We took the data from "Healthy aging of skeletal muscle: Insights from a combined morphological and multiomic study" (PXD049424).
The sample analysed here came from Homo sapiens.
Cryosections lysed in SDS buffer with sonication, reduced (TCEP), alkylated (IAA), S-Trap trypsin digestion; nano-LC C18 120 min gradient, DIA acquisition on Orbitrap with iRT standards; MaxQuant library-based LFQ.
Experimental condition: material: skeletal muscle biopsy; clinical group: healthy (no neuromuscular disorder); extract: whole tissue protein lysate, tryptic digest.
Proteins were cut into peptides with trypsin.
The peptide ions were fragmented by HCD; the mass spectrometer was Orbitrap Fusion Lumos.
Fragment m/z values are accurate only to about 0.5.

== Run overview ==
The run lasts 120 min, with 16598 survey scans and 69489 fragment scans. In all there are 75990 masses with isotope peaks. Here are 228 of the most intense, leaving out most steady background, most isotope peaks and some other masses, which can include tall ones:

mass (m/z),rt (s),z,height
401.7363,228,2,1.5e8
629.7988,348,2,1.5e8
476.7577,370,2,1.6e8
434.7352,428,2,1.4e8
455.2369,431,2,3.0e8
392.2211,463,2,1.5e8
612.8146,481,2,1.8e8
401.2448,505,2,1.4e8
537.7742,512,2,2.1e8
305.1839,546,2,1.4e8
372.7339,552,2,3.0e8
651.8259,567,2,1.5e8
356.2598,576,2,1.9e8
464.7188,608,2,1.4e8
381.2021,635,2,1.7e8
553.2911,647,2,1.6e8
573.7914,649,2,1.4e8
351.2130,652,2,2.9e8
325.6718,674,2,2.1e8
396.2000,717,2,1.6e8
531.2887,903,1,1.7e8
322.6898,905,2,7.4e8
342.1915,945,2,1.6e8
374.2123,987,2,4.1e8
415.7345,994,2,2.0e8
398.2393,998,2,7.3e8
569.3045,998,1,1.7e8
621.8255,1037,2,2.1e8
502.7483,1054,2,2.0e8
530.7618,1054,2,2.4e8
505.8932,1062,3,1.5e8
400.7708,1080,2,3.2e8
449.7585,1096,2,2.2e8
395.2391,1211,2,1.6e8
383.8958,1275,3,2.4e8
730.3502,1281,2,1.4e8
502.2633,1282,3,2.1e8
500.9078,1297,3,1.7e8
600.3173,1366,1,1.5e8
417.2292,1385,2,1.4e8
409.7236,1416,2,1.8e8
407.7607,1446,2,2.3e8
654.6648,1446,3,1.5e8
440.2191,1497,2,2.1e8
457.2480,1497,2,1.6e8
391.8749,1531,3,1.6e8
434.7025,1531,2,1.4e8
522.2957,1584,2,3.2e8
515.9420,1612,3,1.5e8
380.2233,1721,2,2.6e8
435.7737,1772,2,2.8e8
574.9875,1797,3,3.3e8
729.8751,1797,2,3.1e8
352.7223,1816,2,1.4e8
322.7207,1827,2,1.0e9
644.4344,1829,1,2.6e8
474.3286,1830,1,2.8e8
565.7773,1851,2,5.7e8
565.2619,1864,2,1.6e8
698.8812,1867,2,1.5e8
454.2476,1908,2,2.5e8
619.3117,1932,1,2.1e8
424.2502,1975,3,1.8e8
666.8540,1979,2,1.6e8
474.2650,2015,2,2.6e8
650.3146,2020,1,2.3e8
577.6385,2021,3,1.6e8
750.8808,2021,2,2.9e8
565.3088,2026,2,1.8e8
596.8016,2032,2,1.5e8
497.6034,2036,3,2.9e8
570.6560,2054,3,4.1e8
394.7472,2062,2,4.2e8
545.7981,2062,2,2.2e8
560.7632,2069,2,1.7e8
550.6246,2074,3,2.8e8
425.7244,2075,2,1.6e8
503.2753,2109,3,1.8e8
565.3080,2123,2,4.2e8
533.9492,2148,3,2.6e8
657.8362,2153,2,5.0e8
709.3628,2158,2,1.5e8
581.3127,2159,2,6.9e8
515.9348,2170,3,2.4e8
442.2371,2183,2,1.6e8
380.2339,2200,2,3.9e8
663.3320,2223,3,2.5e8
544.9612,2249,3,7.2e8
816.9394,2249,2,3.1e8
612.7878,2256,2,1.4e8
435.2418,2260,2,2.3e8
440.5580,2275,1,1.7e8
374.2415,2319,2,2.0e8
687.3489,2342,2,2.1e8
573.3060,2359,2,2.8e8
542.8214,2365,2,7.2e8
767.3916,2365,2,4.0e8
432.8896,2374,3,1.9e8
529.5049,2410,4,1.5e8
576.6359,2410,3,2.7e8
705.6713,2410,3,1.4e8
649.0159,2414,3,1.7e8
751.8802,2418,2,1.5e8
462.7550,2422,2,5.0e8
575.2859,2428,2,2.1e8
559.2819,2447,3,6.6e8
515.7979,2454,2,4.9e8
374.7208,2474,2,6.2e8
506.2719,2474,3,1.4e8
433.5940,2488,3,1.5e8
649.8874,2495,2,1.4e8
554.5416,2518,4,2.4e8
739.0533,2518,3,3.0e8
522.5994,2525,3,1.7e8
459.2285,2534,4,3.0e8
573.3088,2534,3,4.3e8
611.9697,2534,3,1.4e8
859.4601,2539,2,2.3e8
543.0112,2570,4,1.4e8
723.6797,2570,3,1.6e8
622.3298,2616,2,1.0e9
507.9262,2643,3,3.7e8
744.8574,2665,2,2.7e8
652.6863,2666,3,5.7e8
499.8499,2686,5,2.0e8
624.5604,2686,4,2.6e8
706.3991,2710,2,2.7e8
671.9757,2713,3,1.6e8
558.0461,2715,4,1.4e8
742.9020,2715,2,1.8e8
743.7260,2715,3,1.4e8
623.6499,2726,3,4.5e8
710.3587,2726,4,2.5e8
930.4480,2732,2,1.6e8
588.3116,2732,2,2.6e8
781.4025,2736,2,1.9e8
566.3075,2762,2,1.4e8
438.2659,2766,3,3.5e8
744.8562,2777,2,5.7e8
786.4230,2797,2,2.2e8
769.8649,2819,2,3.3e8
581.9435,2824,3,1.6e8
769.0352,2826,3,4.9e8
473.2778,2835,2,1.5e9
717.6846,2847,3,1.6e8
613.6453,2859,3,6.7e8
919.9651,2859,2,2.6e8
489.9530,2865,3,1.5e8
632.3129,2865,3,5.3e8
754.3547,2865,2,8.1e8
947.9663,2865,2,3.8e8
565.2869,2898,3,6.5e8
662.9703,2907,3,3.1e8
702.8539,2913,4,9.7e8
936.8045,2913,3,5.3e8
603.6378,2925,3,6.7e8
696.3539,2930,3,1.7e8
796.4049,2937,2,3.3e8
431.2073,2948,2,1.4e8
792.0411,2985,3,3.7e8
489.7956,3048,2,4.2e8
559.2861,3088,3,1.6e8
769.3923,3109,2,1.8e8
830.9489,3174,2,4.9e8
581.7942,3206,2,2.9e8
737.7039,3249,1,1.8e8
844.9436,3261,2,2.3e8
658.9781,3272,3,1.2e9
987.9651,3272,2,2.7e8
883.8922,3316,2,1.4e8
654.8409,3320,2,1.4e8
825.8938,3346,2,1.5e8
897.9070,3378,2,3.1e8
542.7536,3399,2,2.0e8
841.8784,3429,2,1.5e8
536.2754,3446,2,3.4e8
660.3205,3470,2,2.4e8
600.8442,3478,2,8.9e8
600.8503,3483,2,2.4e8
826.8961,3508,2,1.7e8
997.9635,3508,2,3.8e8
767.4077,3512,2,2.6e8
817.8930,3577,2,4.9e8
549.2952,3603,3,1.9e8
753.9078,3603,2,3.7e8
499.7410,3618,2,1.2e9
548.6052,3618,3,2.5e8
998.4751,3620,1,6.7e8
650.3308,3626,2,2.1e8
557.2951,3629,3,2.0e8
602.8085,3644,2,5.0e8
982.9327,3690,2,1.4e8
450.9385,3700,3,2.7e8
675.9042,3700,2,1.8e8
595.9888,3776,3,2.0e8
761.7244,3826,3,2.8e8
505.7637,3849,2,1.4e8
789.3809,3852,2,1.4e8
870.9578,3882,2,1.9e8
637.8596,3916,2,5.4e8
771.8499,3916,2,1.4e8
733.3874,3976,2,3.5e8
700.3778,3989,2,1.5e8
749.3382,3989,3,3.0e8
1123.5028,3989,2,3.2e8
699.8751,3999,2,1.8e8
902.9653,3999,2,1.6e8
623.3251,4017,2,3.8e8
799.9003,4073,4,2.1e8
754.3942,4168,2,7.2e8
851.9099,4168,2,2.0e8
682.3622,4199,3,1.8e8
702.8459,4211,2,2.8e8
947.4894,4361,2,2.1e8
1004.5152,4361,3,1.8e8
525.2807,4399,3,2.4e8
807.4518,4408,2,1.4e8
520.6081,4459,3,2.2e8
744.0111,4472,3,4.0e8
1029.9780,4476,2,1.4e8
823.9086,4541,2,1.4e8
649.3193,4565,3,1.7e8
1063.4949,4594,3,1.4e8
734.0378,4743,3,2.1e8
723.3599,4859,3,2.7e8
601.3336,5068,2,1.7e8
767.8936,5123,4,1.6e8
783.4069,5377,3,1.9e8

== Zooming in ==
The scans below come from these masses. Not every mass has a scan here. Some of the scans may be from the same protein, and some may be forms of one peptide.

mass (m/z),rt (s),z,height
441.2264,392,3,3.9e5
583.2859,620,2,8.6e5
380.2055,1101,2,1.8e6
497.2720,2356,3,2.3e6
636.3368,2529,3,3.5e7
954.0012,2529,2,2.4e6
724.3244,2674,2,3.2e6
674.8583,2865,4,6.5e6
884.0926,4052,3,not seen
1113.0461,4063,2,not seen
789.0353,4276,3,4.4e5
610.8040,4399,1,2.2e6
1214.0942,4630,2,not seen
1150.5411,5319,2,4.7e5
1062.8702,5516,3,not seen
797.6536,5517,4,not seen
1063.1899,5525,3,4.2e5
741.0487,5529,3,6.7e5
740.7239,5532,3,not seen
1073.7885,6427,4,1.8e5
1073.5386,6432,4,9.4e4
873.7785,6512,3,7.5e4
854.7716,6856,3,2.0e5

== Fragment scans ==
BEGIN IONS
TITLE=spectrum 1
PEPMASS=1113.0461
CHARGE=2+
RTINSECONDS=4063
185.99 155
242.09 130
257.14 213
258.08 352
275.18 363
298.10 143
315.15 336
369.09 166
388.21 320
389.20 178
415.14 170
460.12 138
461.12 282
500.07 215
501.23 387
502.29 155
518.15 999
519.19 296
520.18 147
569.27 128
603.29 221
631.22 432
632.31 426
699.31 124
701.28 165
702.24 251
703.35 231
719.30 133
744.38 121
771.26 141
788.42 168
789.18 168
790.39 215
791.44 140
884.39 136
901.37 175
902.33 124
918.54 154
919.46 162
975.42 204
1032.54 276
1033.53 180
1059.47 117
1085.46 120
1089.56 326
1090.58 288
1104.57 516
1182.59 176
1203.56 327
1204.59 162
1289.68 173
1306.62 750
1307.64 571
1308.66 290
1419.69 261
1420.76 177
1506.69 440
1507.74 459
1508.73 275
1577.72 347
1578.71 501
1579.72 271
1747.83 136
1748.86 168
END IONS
Marked peaks: 185.99 -> b2, 257.14 -> y2-H2O, 258.08 -> y2-NH3, 275.18 -> y2, 298.10 -> b3-NH3, 315.15 -> b3, 388.21 -> y3, 460.12 -> b4-H2O, 461.12 -> b4-NH3, 501.23 -> y4, 502.29 -> y4 13C, 518.15 -> b5-NH3, 519.19 -> b5-NH3 13C, 631.22 -> b6-NH3, 701.28 -> b7-H2O, 702.24 -> b7-NH3, 703.35 -> y6, 719.30 -> b7, 788.42 -> b8-H2O, 790.39 -> y7, 791.44 -> y7 13C, 901.37 -> b9-H2O or y9-NH3, 918.54 -> y9, 919.46 -> b9, 975.42 -> y10, 1032.54 -> y11, 1033.53 -> y11 13C, 1089.56 -> y12, 1203.56 -> y13, 1204.59 -> y13 13C, 1306.62 -> y14, 1419.69 -> y15, 1420.76 -> y15 13C, 1506.69 -> y16, 1507.74 -> y16 13C, 1577.72 -> y17, 1747.83 -> y19, 1748.86 -> y19 13C
Proposed peptide: QGEYGLASICNGGGGASAMLIQK
How sure: fairly confident, 90%
Source protein: Acetyl-CoA acetyltransferase, mitochondrial (ACAT1, P24752)

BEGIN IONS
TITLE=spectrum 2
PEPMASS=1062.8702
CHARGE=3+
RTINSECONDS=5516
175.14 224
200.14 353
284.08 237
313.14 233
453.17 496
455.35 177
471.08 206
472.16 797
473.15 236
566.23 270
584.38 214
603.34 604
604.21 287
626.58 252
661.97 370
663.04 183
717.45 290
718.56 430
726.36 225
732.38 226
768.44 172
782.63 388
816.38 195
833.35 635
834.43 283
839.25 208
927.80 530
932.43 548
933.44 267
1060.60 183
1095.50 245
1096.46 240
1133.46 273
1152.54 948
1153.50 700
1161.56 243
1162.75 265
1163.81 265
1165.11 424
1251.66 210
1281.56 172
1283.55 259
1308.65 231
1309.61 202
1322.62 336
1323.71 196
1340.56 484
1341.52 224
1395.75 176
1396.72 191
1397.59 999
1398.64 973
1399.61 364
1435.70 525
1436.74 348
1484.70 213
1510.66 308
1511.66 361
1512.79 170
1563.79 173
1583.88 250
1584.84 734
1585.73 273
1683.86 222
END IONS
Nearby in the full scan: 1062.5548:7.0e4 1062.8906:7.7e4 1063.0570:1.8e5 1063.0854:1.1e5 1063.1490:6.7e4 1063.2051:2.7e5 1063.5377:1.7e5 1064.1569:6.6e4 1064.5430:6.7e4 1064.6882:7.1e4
Marked peaks: 175.14 -> y1, 472.16 -> b5 or y4, 603.34 -> y5, 604.21 -> y5 13C, 626.58 -> b13²⁺, 661.97 -> b14²⁺, 718.56 -> b15²⁺, 732.38 -> y6, 768.44 -> b9-H2O, 782.63 -> b16²⁺, 816.38 -> y7-NH3, 833.35 -> y7, 834.43 -> y7 13C, 839.25 -> b17²⁺, 932.43 -> y8, 933.44 -> y8 13C, 1095.50 -> y9, 1152.54 -> y10, 1153.50 -> y10 13C, 1251.66 -> b13, 1283.55 -> y11, 1322.62 -> b14 or y25²⁺, 1340.56 -> y12, 1341.52 -> y12 13C, 1397.59 -> y13, 1398.64 -> y13 13C, 1435.70 -> b15, 1436.74 -> b15 13C, 1510.66 -> y14, 1511.66 -> y14 13C, 1563.79 -> b16
Proposed peptide: LAASEAATAISHQAIQILGGMGYVTEMPAER
How sure: confident, 99%
Source protein: Short-chain specific acyl-CoA dehydrogenase, mitochondrial (ACADS, P16219)

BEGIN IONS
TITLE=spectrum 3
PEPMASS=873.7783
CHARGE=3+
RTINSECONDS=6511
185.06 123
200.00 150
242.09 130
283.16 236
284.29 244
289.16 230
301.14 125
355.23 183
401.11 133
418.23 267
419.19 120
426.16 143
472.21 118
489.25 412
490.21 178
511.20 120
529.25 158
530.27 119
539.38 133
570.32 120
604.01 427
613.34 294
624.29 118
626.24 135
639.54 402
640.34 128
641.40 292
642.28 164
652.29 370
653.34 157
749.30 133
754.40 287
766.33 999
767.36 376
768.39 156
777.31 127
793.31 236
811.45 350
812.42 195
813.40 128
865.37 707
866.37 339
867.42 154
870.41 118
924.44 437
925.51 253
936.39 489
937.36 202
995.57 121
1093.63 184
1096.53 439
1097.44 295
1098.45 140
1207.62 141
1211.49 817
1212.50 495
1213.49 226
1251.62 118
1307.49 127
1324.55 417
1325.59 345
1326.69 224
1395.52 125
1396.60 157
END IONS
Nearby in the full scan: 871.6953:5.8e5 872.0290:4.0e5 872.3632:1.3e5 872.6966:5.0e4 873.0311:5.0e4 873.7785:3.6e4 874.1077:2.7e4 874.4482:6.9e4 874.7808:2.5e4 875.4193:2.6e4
Marked peaks: 284.29 -> b3, 289.16 -> y2, 355.23 -> b4, 418.23 -> y3, 472.21 -> y4-NH3, 489.25 -> y4, 490.21 -> y4 13C, 570.32 -> b6, 604.01 -> b13-H2O²⁺, 613.34 -> a7 or b13²⁺, 624.29 -> b7-NH3, 639.54 -> b14-H2O²⁺, 641.40 -> b7, 652.29 -> y5, 653.34 -> y5 13C, 749.30 -> y6-NH3 or y13²⁺, 754.40 -> b8, 766.33 -> y6, 767.36 -> y6 13C, 811.45 -> b9, 812.42 -> b9 13C, 865.37 -> y7, 866.37 -> y7 13C, 924.44 -> b10, 925.51 -> b10 13C, 936.39 -> y8, 937.36 -> y8 13C, 995.57 -> b11, 1096.53 -> y9, 1097.44 -> y9 13C, 1207.62 -> b13-NH3, 1211.49 -> y10, 1212.50 -> y10 13C, 1324.55 -> y11, 1325.59 -> y11 13C, 1395.52 -> y12
Proposed peptide: IGIASQALGIAQTALDC[Carbamidomethyl]AVNYAENR
How sure: confident, 99%
Source protein: Short-chain specific acyl-CoA dehydrogenase, mitochondrial (ACADS, P16219)

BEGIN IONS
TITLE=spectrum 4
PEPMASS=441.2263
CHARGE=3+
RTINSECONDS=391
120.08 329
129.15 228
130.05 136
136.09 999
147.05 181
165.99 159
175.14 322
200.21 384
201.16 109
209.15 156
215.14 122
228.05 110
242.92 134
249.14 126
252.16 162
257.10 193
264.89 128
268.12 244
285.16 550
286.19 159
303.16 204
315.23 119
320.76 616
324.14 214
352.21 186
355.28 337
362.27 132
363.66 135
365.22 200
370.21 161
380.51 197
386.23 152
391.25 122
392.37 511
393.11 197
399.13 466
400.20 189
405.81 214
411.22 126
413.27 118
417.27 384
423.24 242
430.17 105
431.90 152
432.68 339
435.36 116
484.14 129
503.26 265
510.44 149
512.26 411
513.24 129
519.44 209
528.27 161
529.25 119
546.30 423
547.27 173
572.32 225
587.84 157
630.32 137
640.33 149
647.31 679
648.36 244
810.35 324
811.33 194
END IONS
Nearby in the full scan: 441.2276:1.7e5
Marked peaks: 120.08 -> imm F, 136.09 -> imm Y, 175.14 -> y1, 200.21 -> b3²⁺, 209.15 -> y3²⁺, 257.10 -> a2 or b4²⁺, 285.16 -> b2, 303.16 -> y2, 324.14 -> y5²⁺, 392.37 -> y9³⁺, 399.13 -> b3, 405.81 -> y6²⁺, 417.27 -> y3, 435.36 -> prec-H2O³⁺, 510.44 -> b8²⁺ or y8-H2O²⁺, 512.26 -> b4, 513.24 -> b4 13C, 519.44 -> y8²⁺, 528.27 -> y4-H2O, 546.30 -> y4, 547.27 -> y4 13C, 587.84 -> y9²⁺, 647.31 -> y5, 648.36 -> y5 13C, 810.35 -> y6, 811.33 -> y6 13C
Proposed peptide: FHNLYTENKR
How sure: confident, 99%
Source protein: Synaptophysin-like protein 2 (SYPL2, Q5VXT5)

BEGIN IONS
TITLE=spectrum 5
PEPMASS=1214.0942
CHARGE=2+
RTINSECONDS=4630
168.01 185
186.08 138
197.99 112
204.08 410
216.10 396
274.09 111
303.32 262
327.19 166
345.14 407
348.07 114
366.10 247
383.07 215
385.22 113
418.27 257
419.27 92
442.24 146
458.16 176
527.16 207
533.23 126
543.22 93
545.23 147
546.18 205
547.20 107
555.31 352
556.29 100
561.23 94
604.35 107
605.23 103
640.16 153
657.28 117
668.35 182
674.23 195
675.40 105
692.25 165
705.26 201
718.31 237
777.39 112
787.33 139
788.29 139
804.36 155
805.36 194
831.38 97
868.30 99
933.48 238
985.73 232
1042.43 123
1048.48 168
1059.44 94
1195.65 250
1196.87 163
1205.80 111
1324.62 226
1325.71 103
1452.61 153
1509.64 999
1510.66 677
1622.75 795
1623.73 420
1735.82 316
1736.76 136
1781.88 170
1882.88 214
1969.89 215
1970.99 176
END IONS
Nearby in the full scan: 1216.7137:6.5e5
Marked peaks: 197.99 -> b2-H2O, 216.10 -> b2, 303.32 -> y2, 327.19 -> b3-H2O, 345.14 -> b3, 418.27 -> y3, 419.27 -> y3 13C, 458.16 -> b4, 527.16 -> b5-H2O, 533.23 -> y4, 545.23 -> b5, 604.35 -> y5, 674.23 -> b6-H2O, 675.40 -> b6-H2O 13C, 692.25 -> b6, 705.26 -> y6, 777.39 -> a7, 787.33 -> y7-NH3 or b7-H2O, 788.29 -> b7-NH3, 804.36 -> y7, 805.36 -> b7, 933.48 -> y8, 985.73 -> y17²⁺, 1048.48 -> y9, 1195.65 -> y10, 1324.62 -> y11, 1325.71 -> y11 13C, 1452.61 -> y12, 1509.64 -> y13, 1510.66 -> y13 13C, 1622.75 -> y14, 1735.82 -> y15, 1736.76 -> y15 13C, 1882.88 -> y16, 1969.89 -> y17, 1970.99 -> y17 13C
Proposed peptide: NTEISFILGQEFDEVTADDRK
How sure: fairly confident, 90%
Source protein: Fatty acid-binding protein, adipocyte (FABP4, P15090)

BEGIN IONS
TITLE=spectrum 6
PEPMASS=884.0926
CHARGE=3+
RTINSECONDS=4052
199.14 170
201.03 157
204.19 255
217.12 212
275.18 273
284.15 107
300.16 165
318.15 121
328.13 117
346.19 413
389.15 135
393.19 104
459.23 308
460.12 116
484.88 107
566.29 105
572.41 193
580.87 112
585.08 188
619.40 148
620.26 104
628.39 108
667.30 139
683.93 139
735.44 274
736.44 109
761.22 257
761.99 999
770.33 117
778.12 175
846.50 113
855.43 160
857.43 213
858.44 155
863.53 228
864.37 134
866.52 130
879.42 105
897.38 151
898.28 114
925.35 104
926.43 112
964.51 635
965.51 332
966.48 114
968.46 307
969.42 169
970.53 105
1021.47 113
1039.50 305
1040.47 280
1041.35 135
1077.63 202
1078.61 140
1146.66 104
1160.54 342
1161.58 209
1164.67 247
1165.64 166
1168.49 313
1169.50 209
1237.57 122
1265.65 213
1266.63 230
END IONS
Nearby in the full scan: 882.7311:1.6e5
Marked peaks: 201.03 -> a2, 204.19 -> y2, 275.18 -> y3, 346.19 -> y4, 459.23 -> y5, 460.12 -> y5 13C, 484.88 -> b9²⁺, 566.29 -> b5, 572.41 -> y6, 619.40 -> b12-H2O²⁺, 628.39 -> b12²⁺, 667.30 -> b6, 683.93 -> b13-H2O²⁺, 735.44 -> y7, 736.44 -> y7 13C, 846.50 -> y8-NH3, 863.53 -> y8, 864.37 -> y8 13C, 879.42 -> b8-H2O, 897.38 -> b8, 964.51 -> y9, 965.51 -> y9 13C, 968.46 -> b9, 969.42 -> b9 13C, 1021.47 -> b10-H2O, 1039.50 -> b10 or b19²⁺, 1077.63 -> y10, 1078.61 -> y10 13C, 1146.66 -> y22²⁺ or y11-H2O, 1164.67 -> y11, 1165.64 -> y11 13C, 1168.49 -> b11, 1169.50 -> b11 13C, 1237.57 -> b12-H2O, 1265.65 -> y12
Proposed peptide: LDEAHTTEAAESETSLTQYLLAAGK picked at isotope +1
How sure: tentative, 55%
Alternatives: LDEAHTTEAAESETSLTQ[Deamidated]YLLAAGK [doubtful, 25%]
Either deamidation, or the instrument picked a heavier isotope.
Source protein: Isoform 6 of Titin (TTN, Q8WZ42-6), if the peptide is right

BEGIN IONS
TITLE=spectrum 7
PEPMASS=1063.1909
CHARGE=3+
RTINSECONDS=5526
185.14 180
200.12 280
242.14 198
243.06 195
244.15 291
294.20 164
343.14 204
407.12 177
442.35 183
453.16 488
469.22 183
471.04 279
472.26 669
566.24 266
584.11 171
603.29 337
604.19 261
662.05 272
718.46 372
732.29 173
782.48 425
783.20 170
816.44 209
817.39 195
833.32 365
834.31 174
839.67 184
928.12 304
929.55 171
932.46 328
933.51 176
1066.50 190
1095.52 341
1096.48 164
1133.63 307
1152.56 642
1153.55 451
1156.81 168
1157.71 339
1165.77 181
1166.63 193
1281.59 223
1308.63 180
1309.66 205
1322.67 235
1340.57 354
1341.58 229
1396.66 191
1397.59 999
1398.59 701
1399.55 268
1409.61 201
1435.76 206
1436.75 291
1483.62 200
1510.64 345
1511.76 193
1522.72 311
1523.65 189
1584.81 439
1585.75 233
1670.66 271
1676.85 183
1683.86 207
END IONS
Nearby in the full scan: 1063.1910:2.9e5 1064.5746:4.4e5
Marked peaks: 185.14 -> b2, 343.14 -> b4, 472.26 -> y4 or b5, 603.29 -> y5, 662.05 -> b14²⁺, 718.46 -> b15²⁺, 732.29 -> y6, 782.48 -> b16²⁺, 816.44 -> y7-NH3, 833.32 -> y7, 834.31 -> y7 13C, 932.46 -> y8, 933.51 -> y8 13C, 1095.52 -> y9, 1096.48 -> y9 13C, 1152.56 -> y10, 1153.55 -> y10 13C, 1322.67 -> b14 or y25²⁺, 1340.57 -> y12, 1341.58 -> y12 13C, 1397.59 -> y13, 1398.59 -> y13 13C, 1435.76 -> b15, 1510.64 -> y14, 1511.76 -> y14 13C, 1676.85 -> b17
Proposed peptide: LAASEAATAISHQAIQILGGMGYVTEMPAER picked at isotope +1
How sure: tentative, 55%
Alternatives: LAASEAATAISHQAIQ[Deamidated]ILGGMGYVTEMPAER [doubtful, 20%]
Either deamidation, or the instrument picked a heavier isotope.
Source protein: Short-chain specific acyl-CoA dehydrogenase, mitochondrial (ACADS, P16219), if the peptide is right

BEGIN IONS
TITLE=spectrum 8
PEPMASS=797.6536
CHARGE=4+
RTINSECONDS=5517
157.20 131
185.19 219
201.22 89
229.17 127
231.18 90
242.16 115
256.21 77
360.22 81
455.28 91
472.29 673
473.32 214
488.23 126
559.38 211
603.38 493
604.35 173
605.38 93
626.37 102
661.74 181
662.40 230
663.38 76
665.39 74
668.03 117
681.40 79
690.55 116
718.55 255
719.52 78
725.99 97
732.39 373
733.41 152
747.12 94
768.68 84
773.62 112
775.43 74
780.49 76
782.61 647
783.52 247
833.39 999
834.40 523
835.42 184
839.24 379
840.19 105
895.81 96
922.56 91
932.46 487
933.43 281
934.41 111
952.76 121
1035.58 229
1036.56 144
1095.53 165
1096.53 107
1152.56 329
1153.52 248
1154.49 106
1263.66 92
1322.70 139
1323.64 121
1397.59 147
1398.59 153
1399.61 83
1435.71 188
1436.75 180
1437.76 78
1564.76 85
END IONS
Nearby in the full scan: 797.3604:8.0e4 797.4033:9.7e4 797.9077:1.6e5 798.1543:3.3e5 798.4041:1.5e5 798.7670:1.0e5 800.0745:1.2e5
Marked peaks: 157.20 -> a2, 185.19 -> b2, 256.21 -> b3, 455.28 -> y4-NH3 or b5-NH3, 472.29 -> y4 or b5, 603.38 -> y5, 604.35 -> y5 13C, 626.37 -> b13²⁺, 718.55 -> b15²⁺, 732.39 -> y6, 733.41 -> y6 13C, 773.62 -> b16-H2O²⁺, 782.61 -> b16²⁺, 833.39 -> y7, 834.40 -> y7 13C, 839.24 -> b17²⁺, 895.81 -> b18²⁺, 932.46 -> y8, 933.43 -> y8 13C, 952.76 -> b20²⁺, 1095.53 -> y9, 1096.53 -> y9 13C, 1152.56 -> y10, 1153.52 -> y10 13C, 1322.70 -> b14 or y25²⁺, 1397.59 -> y13, 1435.71 -> b15, 1436.75 -> b15 13C
Proposed peptide: LAASEAATAISHQAIQILGGMGYVTEMPAER picked at isotope +1
How sure: leaning, 80%
Alternatives: LAASEAATAISHQAIQ[Deamidated]ILGGMGYVTEMPAER [doubtful, 5%]
Source protein: Short-chain specific acyl-CoA dehydrogenase, mitochondrial (ACADS, P16219)

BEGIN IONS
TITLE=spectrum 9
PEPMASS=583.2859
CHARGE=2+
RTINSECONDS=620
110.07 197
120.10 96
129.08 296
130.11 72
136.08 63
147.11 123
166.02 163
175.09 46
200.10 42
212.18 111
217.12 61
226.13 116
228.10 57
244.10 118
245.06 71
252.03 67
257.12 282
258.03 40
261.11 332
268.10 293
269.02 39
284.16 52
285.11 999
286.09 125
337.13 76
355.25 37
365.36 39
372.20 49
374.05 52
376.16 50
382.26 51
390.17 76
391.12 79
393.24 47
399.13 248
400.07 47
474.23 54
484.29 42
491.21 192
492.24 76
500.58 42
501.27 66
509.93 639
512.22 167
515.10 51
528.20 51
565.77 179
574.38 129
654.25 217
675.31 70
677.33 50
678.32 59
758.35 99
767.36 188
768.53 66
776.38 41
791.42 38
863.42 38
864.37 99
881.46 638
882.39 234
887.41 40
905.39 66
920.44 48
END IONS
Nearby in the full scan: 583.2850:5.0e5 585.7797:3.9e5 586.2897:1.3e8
Relative to scan 4, this peptide measures about 156.10 Da lighter. Recurring here: that scan's b2, b3 and b4. Shifted by that mass: that scan's y2 to 147.11 (y1 here), y3 to 261.11 (y2 here), y4 to 390.17 (y3 here), y5 to 491.21 (y4 here), y6 to 654.25 (y5 here).
Marked peaks: 110.07 -> imm H, 129.08 -> y1-H2O, 136.08 -> imm Y, 147.11 -> y1, 244.10 -> y2-NH3, 257.12 -> a2, 261.11 -> y2, 268.10 -> b2-NH3, 285.11 -> b2, 372.20 -> y3-H2O, 382.26 -> b3-NH3, 390.17 -> y3, 399.13 -> b3, 400.07 -> b3 13C, 474.23 -> y4-NH3, 491.21 -> y4, 492.24 -> y4 13C, 509.93 -> y8²⁺, 512.22 -> b4, 574.38 -> prec-H2O²⁺, 654.25 -> y5, 675.31 -> b5, 758.35 -> b6-H2O, 767.36 -> y6, 768.53 -> y6 13C, 776.38 -> b6, 863.42 -> y7-H2O, 864.37 -> y7-NH3, 881.46 -> y7, 882.39 -> y7 13C, 887.41 -> b7-H2O, 905.39 -> b7
Proposed peptide: FHNLYTENK
How sure: confident, 99%
Source protein: Synaptophysin-like protein 2 (SYPL2, Q5VXT5)

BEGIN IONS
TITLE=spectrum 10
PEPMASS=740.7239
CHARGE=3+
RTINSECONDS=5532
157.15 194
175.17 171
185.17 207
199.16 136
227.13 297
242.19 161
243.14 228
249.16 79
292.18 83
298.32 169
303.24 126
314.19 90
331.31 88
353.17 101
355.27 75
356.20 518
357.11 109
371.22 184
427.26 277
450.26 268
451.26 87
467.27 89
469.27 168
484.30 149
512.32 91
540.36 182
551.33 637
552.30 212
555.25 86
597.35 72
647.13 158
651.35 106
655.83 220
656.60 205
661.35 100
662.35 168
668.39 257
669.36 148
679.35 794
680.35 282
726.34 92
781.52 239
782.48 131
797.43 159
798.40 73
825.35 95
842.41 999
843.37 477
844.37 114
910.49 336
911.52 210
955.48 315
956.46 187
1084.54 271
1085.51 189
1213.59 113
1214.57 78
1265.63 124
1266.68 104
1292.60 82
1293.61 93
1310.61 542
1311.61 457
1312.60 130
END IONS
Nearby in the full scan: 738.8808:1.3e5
Marked peaks: 157.15 -> a2 or y1-H2O, 175.17 -> y1, 185.17 -> b2, 298.32 -> b3, 303.24 -> y2, 427.26 -> b4, 450.26 -> y3, 451.26 -> y3 13C, 512.32 -> a5, 540.36 -> b5, 551.33 -> y4, 552.30 -> y4 13C, 651.35 -> b6-NH3, 655.83 -> y10²⁺, 661.35 -> y5-H2O, 662.35 -> y5-NH3, 668.39 -> b6, 669.36 -> b6 13C, 679.35 -> y5, 680.35 -> y5 13C, 781.52 -> b7, 782.48 -> b7 13C, 825.35 -> y6-NH3, 842.41 -> y6, 843.37 -> y6 13C, 910.49 -> b8, 911.52 -> b8 13C, 955.48 -> y7, 956.46 -> y7 13C, 1084.54 -> y8, 1085.51 -> y8 13C, 1213.59 -> y9, 1214.57 -> y9 13C, 1265.63 -> b11, 1266.68 -> b11 13C, 1292.60 -> y10-H2O, 1293.61 -> y10-NH3, 1310.61 -> y10, 1311.61 -> y10 13C
Proposed peptide: ALLELQLEPEELYQTFQR
How sure: confident, 99%
Source protein: Elongation factor 2 (EEF2, P13639)

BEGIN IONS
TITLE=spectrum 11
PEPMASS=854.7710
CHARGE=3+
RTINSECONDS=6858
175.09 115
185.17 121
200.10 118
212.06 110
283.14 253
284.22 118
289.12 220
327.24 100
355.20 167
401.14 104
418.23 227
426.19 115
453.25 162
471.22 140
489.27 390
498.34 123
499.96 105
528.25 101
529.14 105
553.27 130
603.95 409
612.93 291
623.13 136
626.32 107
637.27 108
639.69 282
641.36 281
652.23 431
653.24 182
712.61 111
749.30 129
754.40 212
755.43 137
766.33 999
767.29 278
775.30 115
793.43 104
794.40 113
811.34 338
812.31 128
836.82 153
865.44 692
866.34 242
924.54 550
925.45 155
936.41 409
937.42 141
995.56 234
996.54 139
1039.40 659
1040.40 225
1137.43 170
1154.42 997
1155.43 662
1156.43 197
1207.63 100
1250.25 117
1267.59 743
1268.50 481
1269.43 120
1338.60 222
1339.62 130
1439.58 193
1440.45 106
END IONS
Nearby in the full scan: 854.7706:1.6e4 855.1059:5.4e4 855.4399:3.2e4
Compared with scan 3, the neutral mass is about 57.02 Da lighter. The peaks in common include that scan's b11, y2, y3, y4, y5, y6, y7 and y8. Shifted by that mass: that scan's y9 to 1039.40, y10 to 1154.42, y11 to 1267.59, y12 to 1338.60.
Marked peaks: 175.09 -> y1, 289.12 -> y2, 355.20 -> b4, 401.14 -> y3-NH3, 418.23 -> y3, 471.22 -> y4-H2O, 489.27 -> y4, 553.27 -> b6-NH3 or b12-H2O²⁺, 603.95 -> b13-H2O²⁺, 612.93 -> b13²⁺, 641.36 -> b7, 652.23 -> y5, 653.24 -> y5 13C, 749.30 -> y6-NH3, 754.40 -> b8, 766.33 -> y6, 767.29 -> y6 13C, 775.30 -> y14-H2O²⁺, 793.43 -> b9-H2O, 794.40 -> b9-NH3, 865.44 -> y7, 866.34 -> y7 13C, 924.54 -> b10, 925.45 -> b10 13C, 936.41 -> y8, 937.42 -> y8 13C, 995.56 -> b11, 996.54 -> b11 13C, 1039.40 -> y9, 1040.40 -> y9 13C, 1137.43 -> y10-NH3 or b23²⁺, 1154.42 -> y10, 1155.43 -> y10 13C, 1207.63 -> b13-NH3, 1267.59 -> y11, 1268.50 -> y11 13C, 1338.60 -> y12, 1339.62 -> y12 13C, 1439.58 -> y13, 1440.45 -> y13 13C
Proposed peptide: IGIASQALGIAQTALDCAVNYAENR
How sure: confident, 99%
Source protein: Short-chain specific acyl-CoA dehydrogenase, mitochondrial (ACADS, P16219)

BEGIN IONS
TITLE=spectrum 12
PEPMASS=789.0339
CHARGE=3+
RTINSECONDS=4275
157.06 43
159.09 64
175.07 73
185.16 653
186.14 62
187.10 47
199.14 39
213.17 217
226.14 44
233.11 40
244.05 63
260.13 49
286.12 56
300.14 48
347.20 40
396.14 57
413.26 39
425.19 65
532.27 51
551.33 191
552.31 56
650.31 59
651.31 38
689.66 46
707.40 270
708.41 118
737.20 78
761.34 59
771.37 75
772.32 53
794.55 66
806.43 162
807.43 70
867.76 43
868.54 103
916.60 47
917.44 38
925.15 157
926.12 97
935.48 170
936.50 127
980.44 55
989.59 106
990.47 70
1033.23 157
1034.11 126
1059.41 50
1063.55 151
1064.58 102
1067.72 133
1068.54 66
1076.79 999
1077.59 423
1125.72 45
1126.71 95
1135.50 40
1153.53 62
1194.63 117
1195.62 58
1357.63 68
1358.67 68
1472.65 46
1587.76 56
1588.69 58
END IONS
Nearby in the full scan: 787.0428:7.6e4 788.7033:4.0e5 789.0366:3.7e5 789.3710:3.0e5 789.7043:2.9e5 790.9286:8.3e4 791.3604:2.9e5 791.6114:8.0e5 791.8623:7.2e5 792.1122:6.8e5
Marked peaks: 157.06 -> y1-H2O, 175.07 -> y1, 185.16 -> a2, 213.17 -> b2, 300.14 -> b3, 347.20 -> y3, 532.27 -> y10²⁺, 551.33 -> y5, 552.31 -> y5 13C, 650.31 -> y6, 707.40 -> y7, 708.41 -> y7 13C, 761.34 -> b7-NH3, 771.37 -> b13-H2O²⁺, 794.55 -> y14²⁺, 806.43 -> y8, 807.43 -> y8 13C, 916.60 -> y16-H2O²⁺, 925.15 -> y16²⁺, 935.48 -> y9, 980.44 -> a9, 1033.23 -> y18²⁺, 1063.55 -> y10, 1064.58 -> y10 13C, 1076.79 -> y19²⁺, 1126.71 -> y20²⁺, 1153.53 -> b10-H2O, 1194.63 -> y11, 1195.62 -> y11 13C, 1357.63 -> y12, 1358.67 -> y12 13C, 1472.65 -> y13, 1587.76 -> y14, 1588.69 -> y14 13C
Proposed peptide: LVSSEN[Deamidated]FDDYMKEVGVGFATR
How sure: leaning, 70%
Alternatives: LVSSENFDDYMKEVGVGFATR picked at isotope +1 [doubtful, 5%]
Either deamidation, or the instrument picked a heavier isotope.
Source protein: Fatty acid-binding protein, adipocyte (FABP4, P15090), if the peptide is right

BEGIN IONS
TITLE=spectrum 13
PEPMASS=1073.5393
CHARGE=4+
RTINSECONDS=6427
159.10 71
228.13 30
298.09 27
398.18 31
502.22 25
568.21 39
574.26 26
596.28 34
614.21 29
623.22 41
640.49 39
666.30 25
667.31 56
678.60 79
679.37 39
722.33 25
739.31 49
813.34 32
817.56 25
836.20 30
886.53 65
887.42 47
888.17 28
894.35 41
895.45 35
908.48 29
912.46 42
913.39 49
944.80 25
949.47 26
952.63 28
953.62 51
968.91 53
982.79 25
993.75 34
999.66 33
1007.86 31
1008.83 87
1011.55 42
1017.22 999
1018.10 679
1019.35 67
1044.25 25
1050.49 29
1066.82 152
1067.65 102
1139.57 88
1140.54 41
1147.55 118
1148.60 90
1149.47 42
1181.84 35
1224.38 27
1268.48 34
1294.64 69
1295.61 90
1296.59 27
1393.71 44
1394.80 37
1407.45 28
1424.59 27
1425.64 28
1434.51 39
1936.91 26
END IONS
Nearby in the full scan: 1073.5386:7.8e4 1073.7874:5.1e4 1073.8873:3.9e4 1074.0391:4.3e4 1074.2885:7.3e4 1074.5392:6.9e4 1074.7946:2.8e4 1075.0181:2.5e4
Marked peaks: 159.10 -> imm W, 228.13 -> b3-H2O, 398.18 -> y3, 574.26 -> y10²⁺, 596.28 -> b7-H2O, 614.21 -> b7, 666.30 -> y5, 667.31 -> b8-H2O, 813.34 -> b9, 894.35 -> b10-H2O, 912.46 -> b10, 949.47 -> y8, 1011.55 -> b11, 1017.22 -> y18²⁺, 1050.49 -> y9, 1066.82 -> y19²⁺, 1139.57 -> b12, 1140.54 -> b12 13C, 1147.55 -> y10, 1148.60 -> y10 13C, 1224.38 -> y22²⁺, 1294.64 -> y11, 1393.71 -> y12, 1394.80 -> y12 13C, 1424.59 -> b14
Proposed peptide: GSTPEAAAQVVQWVSFADSDIVPPASTWVFPTLGIMHHNK
How sure: fairly confident, 90%
Source protein: Elongation factor 1-gamma (EEF1G, P26641)

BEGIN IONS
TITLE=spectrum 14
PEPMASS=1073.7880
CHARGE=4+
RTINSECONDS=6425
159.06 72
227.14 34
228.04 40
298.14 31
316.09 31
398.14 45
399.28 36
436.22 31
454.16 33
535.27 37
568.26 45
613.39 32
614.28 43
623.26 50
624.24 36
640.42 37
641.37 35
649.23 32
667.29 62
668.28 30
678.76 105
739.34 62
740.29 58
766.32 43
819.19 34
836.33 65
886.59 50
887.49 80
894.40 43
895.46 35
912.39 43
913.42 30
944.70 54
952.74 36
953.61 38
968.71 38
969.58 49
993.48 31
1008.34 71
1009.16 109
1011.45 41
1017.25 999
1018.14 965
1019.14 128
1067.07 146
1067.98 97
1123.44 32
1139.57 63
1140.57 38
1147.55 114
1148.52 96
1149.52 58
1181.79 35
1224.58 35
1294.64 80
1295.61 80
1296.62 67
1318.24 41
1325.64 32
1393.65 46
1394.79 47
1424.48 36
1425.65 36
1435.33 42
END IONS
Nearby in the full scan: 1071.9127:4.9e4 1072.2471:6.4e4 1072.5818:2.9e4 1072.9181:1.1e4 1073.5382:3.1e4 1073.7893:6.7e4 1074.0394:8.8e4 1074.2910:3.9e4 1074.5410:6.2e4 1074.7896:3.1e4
Marked peaks: 159.06 -> imm W, 228.04 -> b3-H2O, 398.14 -> y3, 454.16 -> b5-H2O, 535.27 -> y4, 614.28 -> b7, 649.23 -> y5-NH3, 667.29 -> b8-H2O, 668.28 -> b8-H2O 13C, 836.33 -> y7, 894.40 -> b10-H2O, 912.39 -> b10, 913.42 -> b10 13C, 993.48 -> b11-H2O, 1011.45 -> b11, 1017.25 -> y18²⁺, 1139.57 -> b12, 1140.57 -> b12 13C, 1147.55 -> y10, 1148.52 -> y10 13C, 1294.64 -> y11, 1295.61 -> y11 13C, 1325.64 -> b13, 1393.65 -> y12, 1394.79 -> y12 13C
Proposed peptide: GSTPEAAAQVVQWVSFADSDIVPPASTWVFPTLGIMHHNK picked at isotope +1
How sure: doubtful, 35%
Alternatives: GSTPEAAAQVVQWVSFADSDIVPPASTWVFPTLGIMHHN[Deamidated]K [doubtful, 10%]
Either deamidation, or the instrument picked a heavier isotope.
Source protein: Elongation factor 1-gamma (EEF1G, P26641), if the peptide is right

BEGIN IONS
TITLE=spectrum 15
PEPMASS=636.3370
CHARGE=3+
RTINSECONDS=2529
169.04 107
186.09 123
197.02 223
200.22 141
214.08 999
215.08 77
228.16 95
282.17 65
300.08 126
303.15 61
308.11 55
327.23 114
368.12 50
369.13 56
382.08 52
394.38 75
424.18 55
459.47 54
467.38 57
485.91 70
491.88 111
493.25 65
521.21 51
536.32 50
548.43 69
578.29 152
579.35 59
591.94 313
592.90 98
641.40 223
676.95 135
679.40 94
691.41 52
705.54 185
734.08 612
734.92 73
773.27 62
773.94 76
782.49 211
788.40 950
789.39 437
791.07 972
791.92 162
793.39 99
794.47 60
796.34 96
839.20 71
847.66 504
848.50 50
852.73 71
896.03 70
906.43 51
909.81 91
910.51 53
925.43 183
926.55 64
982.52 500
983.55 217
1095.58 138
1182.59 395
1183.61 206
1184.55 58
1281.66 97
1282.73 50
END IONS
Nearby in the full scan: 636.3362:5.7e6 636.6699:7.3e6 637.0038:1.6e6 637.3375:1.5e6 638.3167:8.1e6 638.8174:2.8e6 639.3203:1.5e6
Marked peaks: 186.09 -> a2, 197.02 -> b2-NH3, 214.08 -> b2, 228.16 -> y2-H2O, 303.15 -> y3, 327.23 -> b3, 424.18 -> b4-NH3, 491.88 -> y10²⁺ or b11²⁺, 521.21 -> y5, 548.43 -> y11²⁺, 578.29 -> y6, 579.35 -> y6 13C, 591.94 -> y12²⁺, 641.40 -> y13²⁺, 676.95 -> y14²⁺, 691.41 -> y7, 705.54 -> y15²⁺, 734.08 -> y16²⁺, 788.40 -> y8, 789.39 -> y8 13C, 791.07 -> y17²⁺, 847.66 -> y18²⁺, 925.43 -> y9, 926.55 -> y9 13C, 982.52 -> y10 or b11, 1095.58 -> y11, 1182.59 -> y12, 1183.61 -> y12 13C, 1281.66 -> y13, 1282.73 -> y13 13C
Proposed peptide: VNINGGAVSLGHPIGMSGAR
How sure: confident, 99%
Source protein: Acetyl-CoA acetyltransferase, mitochondrial (ACAT1, P24752)

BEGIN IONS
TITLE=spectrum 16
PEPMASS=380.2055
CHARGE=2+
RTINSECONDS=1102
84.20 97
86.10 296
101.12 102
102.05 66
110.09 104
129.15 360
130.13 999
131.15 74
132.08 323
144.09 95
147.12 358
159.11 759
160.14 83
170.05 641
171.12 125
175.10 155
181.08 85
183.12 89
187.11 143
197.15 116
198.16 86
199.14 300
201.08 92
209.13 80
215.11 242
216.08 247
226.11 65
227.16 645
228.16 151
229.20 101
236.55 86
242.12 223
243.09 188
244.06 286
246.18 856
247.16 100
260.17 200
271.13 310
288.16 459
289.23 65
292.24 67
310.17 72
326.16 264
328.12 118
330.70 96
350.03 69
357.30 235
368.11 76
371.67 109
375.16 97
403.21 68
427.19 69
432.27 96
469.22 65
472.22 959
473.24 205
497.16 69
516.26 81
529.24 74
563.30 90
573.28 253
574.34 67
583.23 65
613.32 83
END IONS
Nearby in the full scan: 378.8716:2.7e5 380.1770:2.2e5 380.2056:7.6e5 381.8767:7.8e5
Marked peaks: no ion series assigned
Proposed peptide: unidentified

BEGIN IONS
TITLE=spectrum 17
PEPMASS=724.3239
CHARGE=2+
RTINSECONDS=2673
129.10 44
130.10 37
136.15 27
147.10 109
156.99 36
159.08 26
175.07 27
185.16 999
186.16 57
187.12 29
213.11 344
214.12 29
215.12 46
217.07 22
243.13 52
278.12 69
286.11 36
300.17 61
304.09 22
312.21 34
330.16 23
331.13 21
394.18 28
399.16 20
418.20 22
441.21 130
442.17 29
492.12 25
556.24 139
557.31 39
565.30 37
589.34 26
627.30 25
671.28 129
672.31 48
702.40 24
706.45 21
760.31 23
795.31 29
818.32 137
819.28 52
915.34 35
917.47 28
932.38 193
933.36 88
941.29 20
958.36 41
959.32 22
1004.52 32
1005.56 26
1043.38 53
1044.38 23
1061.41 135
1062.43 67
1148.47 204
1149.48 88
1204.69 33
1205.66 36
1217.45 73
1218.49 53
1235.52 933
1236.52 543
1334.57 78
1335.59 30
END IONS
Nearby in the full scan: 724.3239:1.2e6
Marked peaks: 129.10 -> y1-H2O, 136.15 -> imm Y, 147.10 -> y1, 185.16 -> a2, 213.11 -> b2, 278.12 -> y2, 300.17 -> b3, 441.21 -> y3, 442.17 -> y3 13C, 556.24 -> y4, 557.31 -> y4 13C, 671.28 -> y5, 672.31 -> y5 13C, 760.31 -> b7-NH3, 818.32 -> y6, 819.28 -> y6 13C, 915.34 -> y7-NH3, 932.38 -> y7, 933.36 -> y7 13C, 1043.38 -> y8-H2O, 1061.41 -> y8, 1062.43 -> y8 13C, 1148.47 -> y9, 1149.48 -> y9 13C, 1217.45 -> y10-H2O, 1235.52 -> y10, 1236.52 -> y10 13C, 1334.57 -> y11, 1335.59 -> y11 13C
Proposed peptide: LVSSENFDDYMK
How sure: confident, 99%
Source protein: Fatty acid-binding protein, adipocyte (FABP4, P15090) (or a close relative)

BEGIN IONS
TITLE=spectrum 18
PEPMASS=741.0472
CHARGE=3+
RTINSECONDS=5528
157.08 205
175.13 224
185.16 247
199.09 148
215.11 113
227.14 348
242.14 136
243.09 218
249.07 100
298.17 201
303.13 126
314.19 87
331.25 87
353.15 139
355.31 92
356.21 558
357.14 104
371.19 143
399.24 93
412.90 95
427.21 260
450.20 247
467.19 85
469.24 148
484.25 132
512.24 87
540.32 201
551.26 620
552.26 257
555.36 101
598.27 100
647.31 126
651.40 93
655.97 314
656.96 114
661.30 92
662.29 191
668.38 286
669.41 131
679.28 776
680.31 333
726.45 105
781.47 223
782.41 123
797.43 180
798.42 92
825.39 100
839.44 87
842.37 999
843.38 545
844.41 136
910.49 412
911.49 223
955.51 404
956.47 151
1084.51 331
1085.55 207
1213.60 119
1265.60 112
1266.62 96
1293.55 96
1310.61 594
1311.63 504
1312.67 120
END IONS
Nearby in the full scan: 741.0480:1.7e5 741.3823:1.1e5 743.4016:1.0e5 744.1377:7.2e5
Compared with scan 10, the neutral mass is about 0.97 Da heavier. Recurring here: that scan's y4, y5, y6, y7, y8, y9, y10 and y10²⁺.
Marked peaks: 157.08 -> a2 or y1-H2O, 175.13 -> y1, 185.16 -> b2, 298.17 -> b3, 303.13 -> y2, 399.24 -> a4, 427.21 -> b4, 450.20 -> y3, 540.32 -> b5, 551.26 -> y4, 552.26 -> y4 13C, 598.27 -> y9-H2O²⁺, 651.40 -> b6-H2O, 655.97 -> y10²⁺, 661.30 -> y5-H2O, 662.29 -> y5-NH3, 679.28 -> y5, 680.31 -> y5 13C, 825.39 -> y6-NH3, 842.37 -> y6, 843.38 -> y6 13C, 955.51 -> y7, 956.47 -> y7 13C, 1084.51 -> y8, 1085.55 -> y8 13C, 1213.60 -> y9, 1293.55 -> y10-NH3, 1310.61 -> y10, 1311.63 -> y10 13C
Proposed peptide: ALLELQ[Deamidated]LEPEELYQTFQR
How sure: leaning, 80%
Alternatives: ALLELQLEPEELYQTFQR picked at isotope +1 [doubtful, 15%]
Either deamidation, or the instrument picked a heavier isotope.
Source protein: Elongation factor 2 (EEF2, P13639)

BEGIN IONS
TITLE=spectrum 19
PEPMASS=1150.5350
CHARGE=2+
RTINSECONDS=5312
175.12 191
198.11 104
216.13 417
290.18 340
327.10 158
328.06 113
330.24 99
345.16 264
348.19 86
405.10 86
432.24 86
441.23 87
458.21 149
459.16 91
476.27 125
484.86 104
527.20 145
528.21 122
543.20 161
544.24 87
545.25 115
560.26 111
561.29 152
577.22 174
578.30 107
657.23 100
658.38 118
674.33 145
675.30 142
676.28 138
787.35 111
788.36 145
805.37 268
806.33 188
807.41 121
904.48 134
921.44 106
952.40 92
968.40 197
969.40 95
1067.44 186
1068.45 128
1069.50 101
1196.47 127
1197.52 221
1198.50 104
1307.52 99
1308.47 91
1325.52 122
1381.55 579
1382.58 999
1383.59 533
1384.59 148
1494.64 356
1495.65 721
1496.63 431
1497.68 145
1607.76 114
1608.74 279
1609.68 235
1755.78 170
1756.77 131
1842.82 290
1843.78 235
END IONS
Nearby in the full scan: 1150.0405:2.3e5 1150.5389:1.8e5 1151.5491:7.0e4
Marked peaks: no ion series assigned
Proposed peptide: no confident match

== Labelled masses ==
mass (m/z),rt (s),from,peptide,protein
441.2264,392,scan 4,FHNLYTENKR,SYPL2
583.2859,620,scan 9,FHNLYTENK,SYPL2
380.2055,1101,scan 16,unknown,-
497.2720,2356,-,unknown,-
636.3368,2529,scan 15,VNINGGAVSLGHPIGMSGAR,ACAT1
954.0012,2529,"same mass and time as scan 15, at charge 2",VNINGGAVSLGHPIGMSGAR,ACAT1
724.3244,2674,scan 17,LVSSENFDDYMK,FABP4 (or a close relative)
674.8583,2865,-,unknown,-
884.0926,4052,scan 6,LDEAHTTEAAESETSLTQYLLAAGK picked at isotope +1 (uncertain),"TTN, if the peptide is right"
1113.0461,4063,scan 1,QGEYGLASICNGGGGASAMLIQK,ACAT1
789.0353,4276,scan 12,LVSSEN[Deamidated]FDDYMKEVGVGFATR (uncertain),"FABP4, if the peptide is right"
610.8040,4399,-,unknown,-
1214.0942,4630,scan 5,NTEISFILGQEFDEVTADDRK,FABP4
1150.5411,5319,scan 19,unknown,-
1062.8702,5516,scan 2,LAASEAATAISHQAIQILGGMGYVTEMPAER,ACADS
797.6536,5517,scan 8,LAASEAATAISHQAIQILGGMGYVTEMPAER picked at isotope +1 (modification uncertain),ACADS
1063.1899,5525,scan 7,LAASEAATAISHQAIQILGGMGYVTEMPAER picked at isotope +1 (uncertain),"ACADS, if the peptide is right"
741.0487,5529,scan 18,ALLELQ[Deamidated]LEPEELYQTFQR (uncertain),EEF2
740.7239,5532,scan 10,ALLELQLEPEELYQTFQR,EEF2
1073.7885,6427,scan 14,GSTPEAAAQVVQWVSFADSDIVPPASTWVFPTLGIMHHNK picked at isotope +1 (only a guess),"EEF1G, if the peptide is right"
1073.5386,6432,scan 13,GSTPEAAAQVVQWVSFADSDIVPPASTWVFPTLGIMHHNK,EEF1G
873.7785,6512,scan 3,IGIASQALGIAQTALDC[Carbamidomethyl]AVNYAENR,ACADS
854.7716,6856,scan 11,IGIASQALGIAQTALDCAVNYAENR,ACADS

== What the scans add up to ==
- Scans 1 and 15: 2 peptides of Acetyl-CoA acetyltransferase, mitochondrial (ACAT1, P24752). These scans cover residues 374-393 and 404-426 of its 427 residues.
- Scans 2, 3, 8 and 11: 2 peptides of Short-chain specific acyl-CoA dehydrogenase, mitochondrial (ACADS, P16219). These scans cover residues 273-297 and 350-380 of its 412 residues. Scan 7 may belong here too.
- Scans 4 and 9: 2 peptides of Synaptophysin-like protein 2 (SYPL2, Q5VXT5). These scans cover residues 139-148 of its 272 residues.
- Scans 5 and 17: 2 peptides of Fatty acid-binding protein, adipocyte (FABP4, P15090). These scans cover residues 11-22 and 60-80 of its 132 residues. 1 of the peptides could also come from a close relative. Scan 12 may belong here too.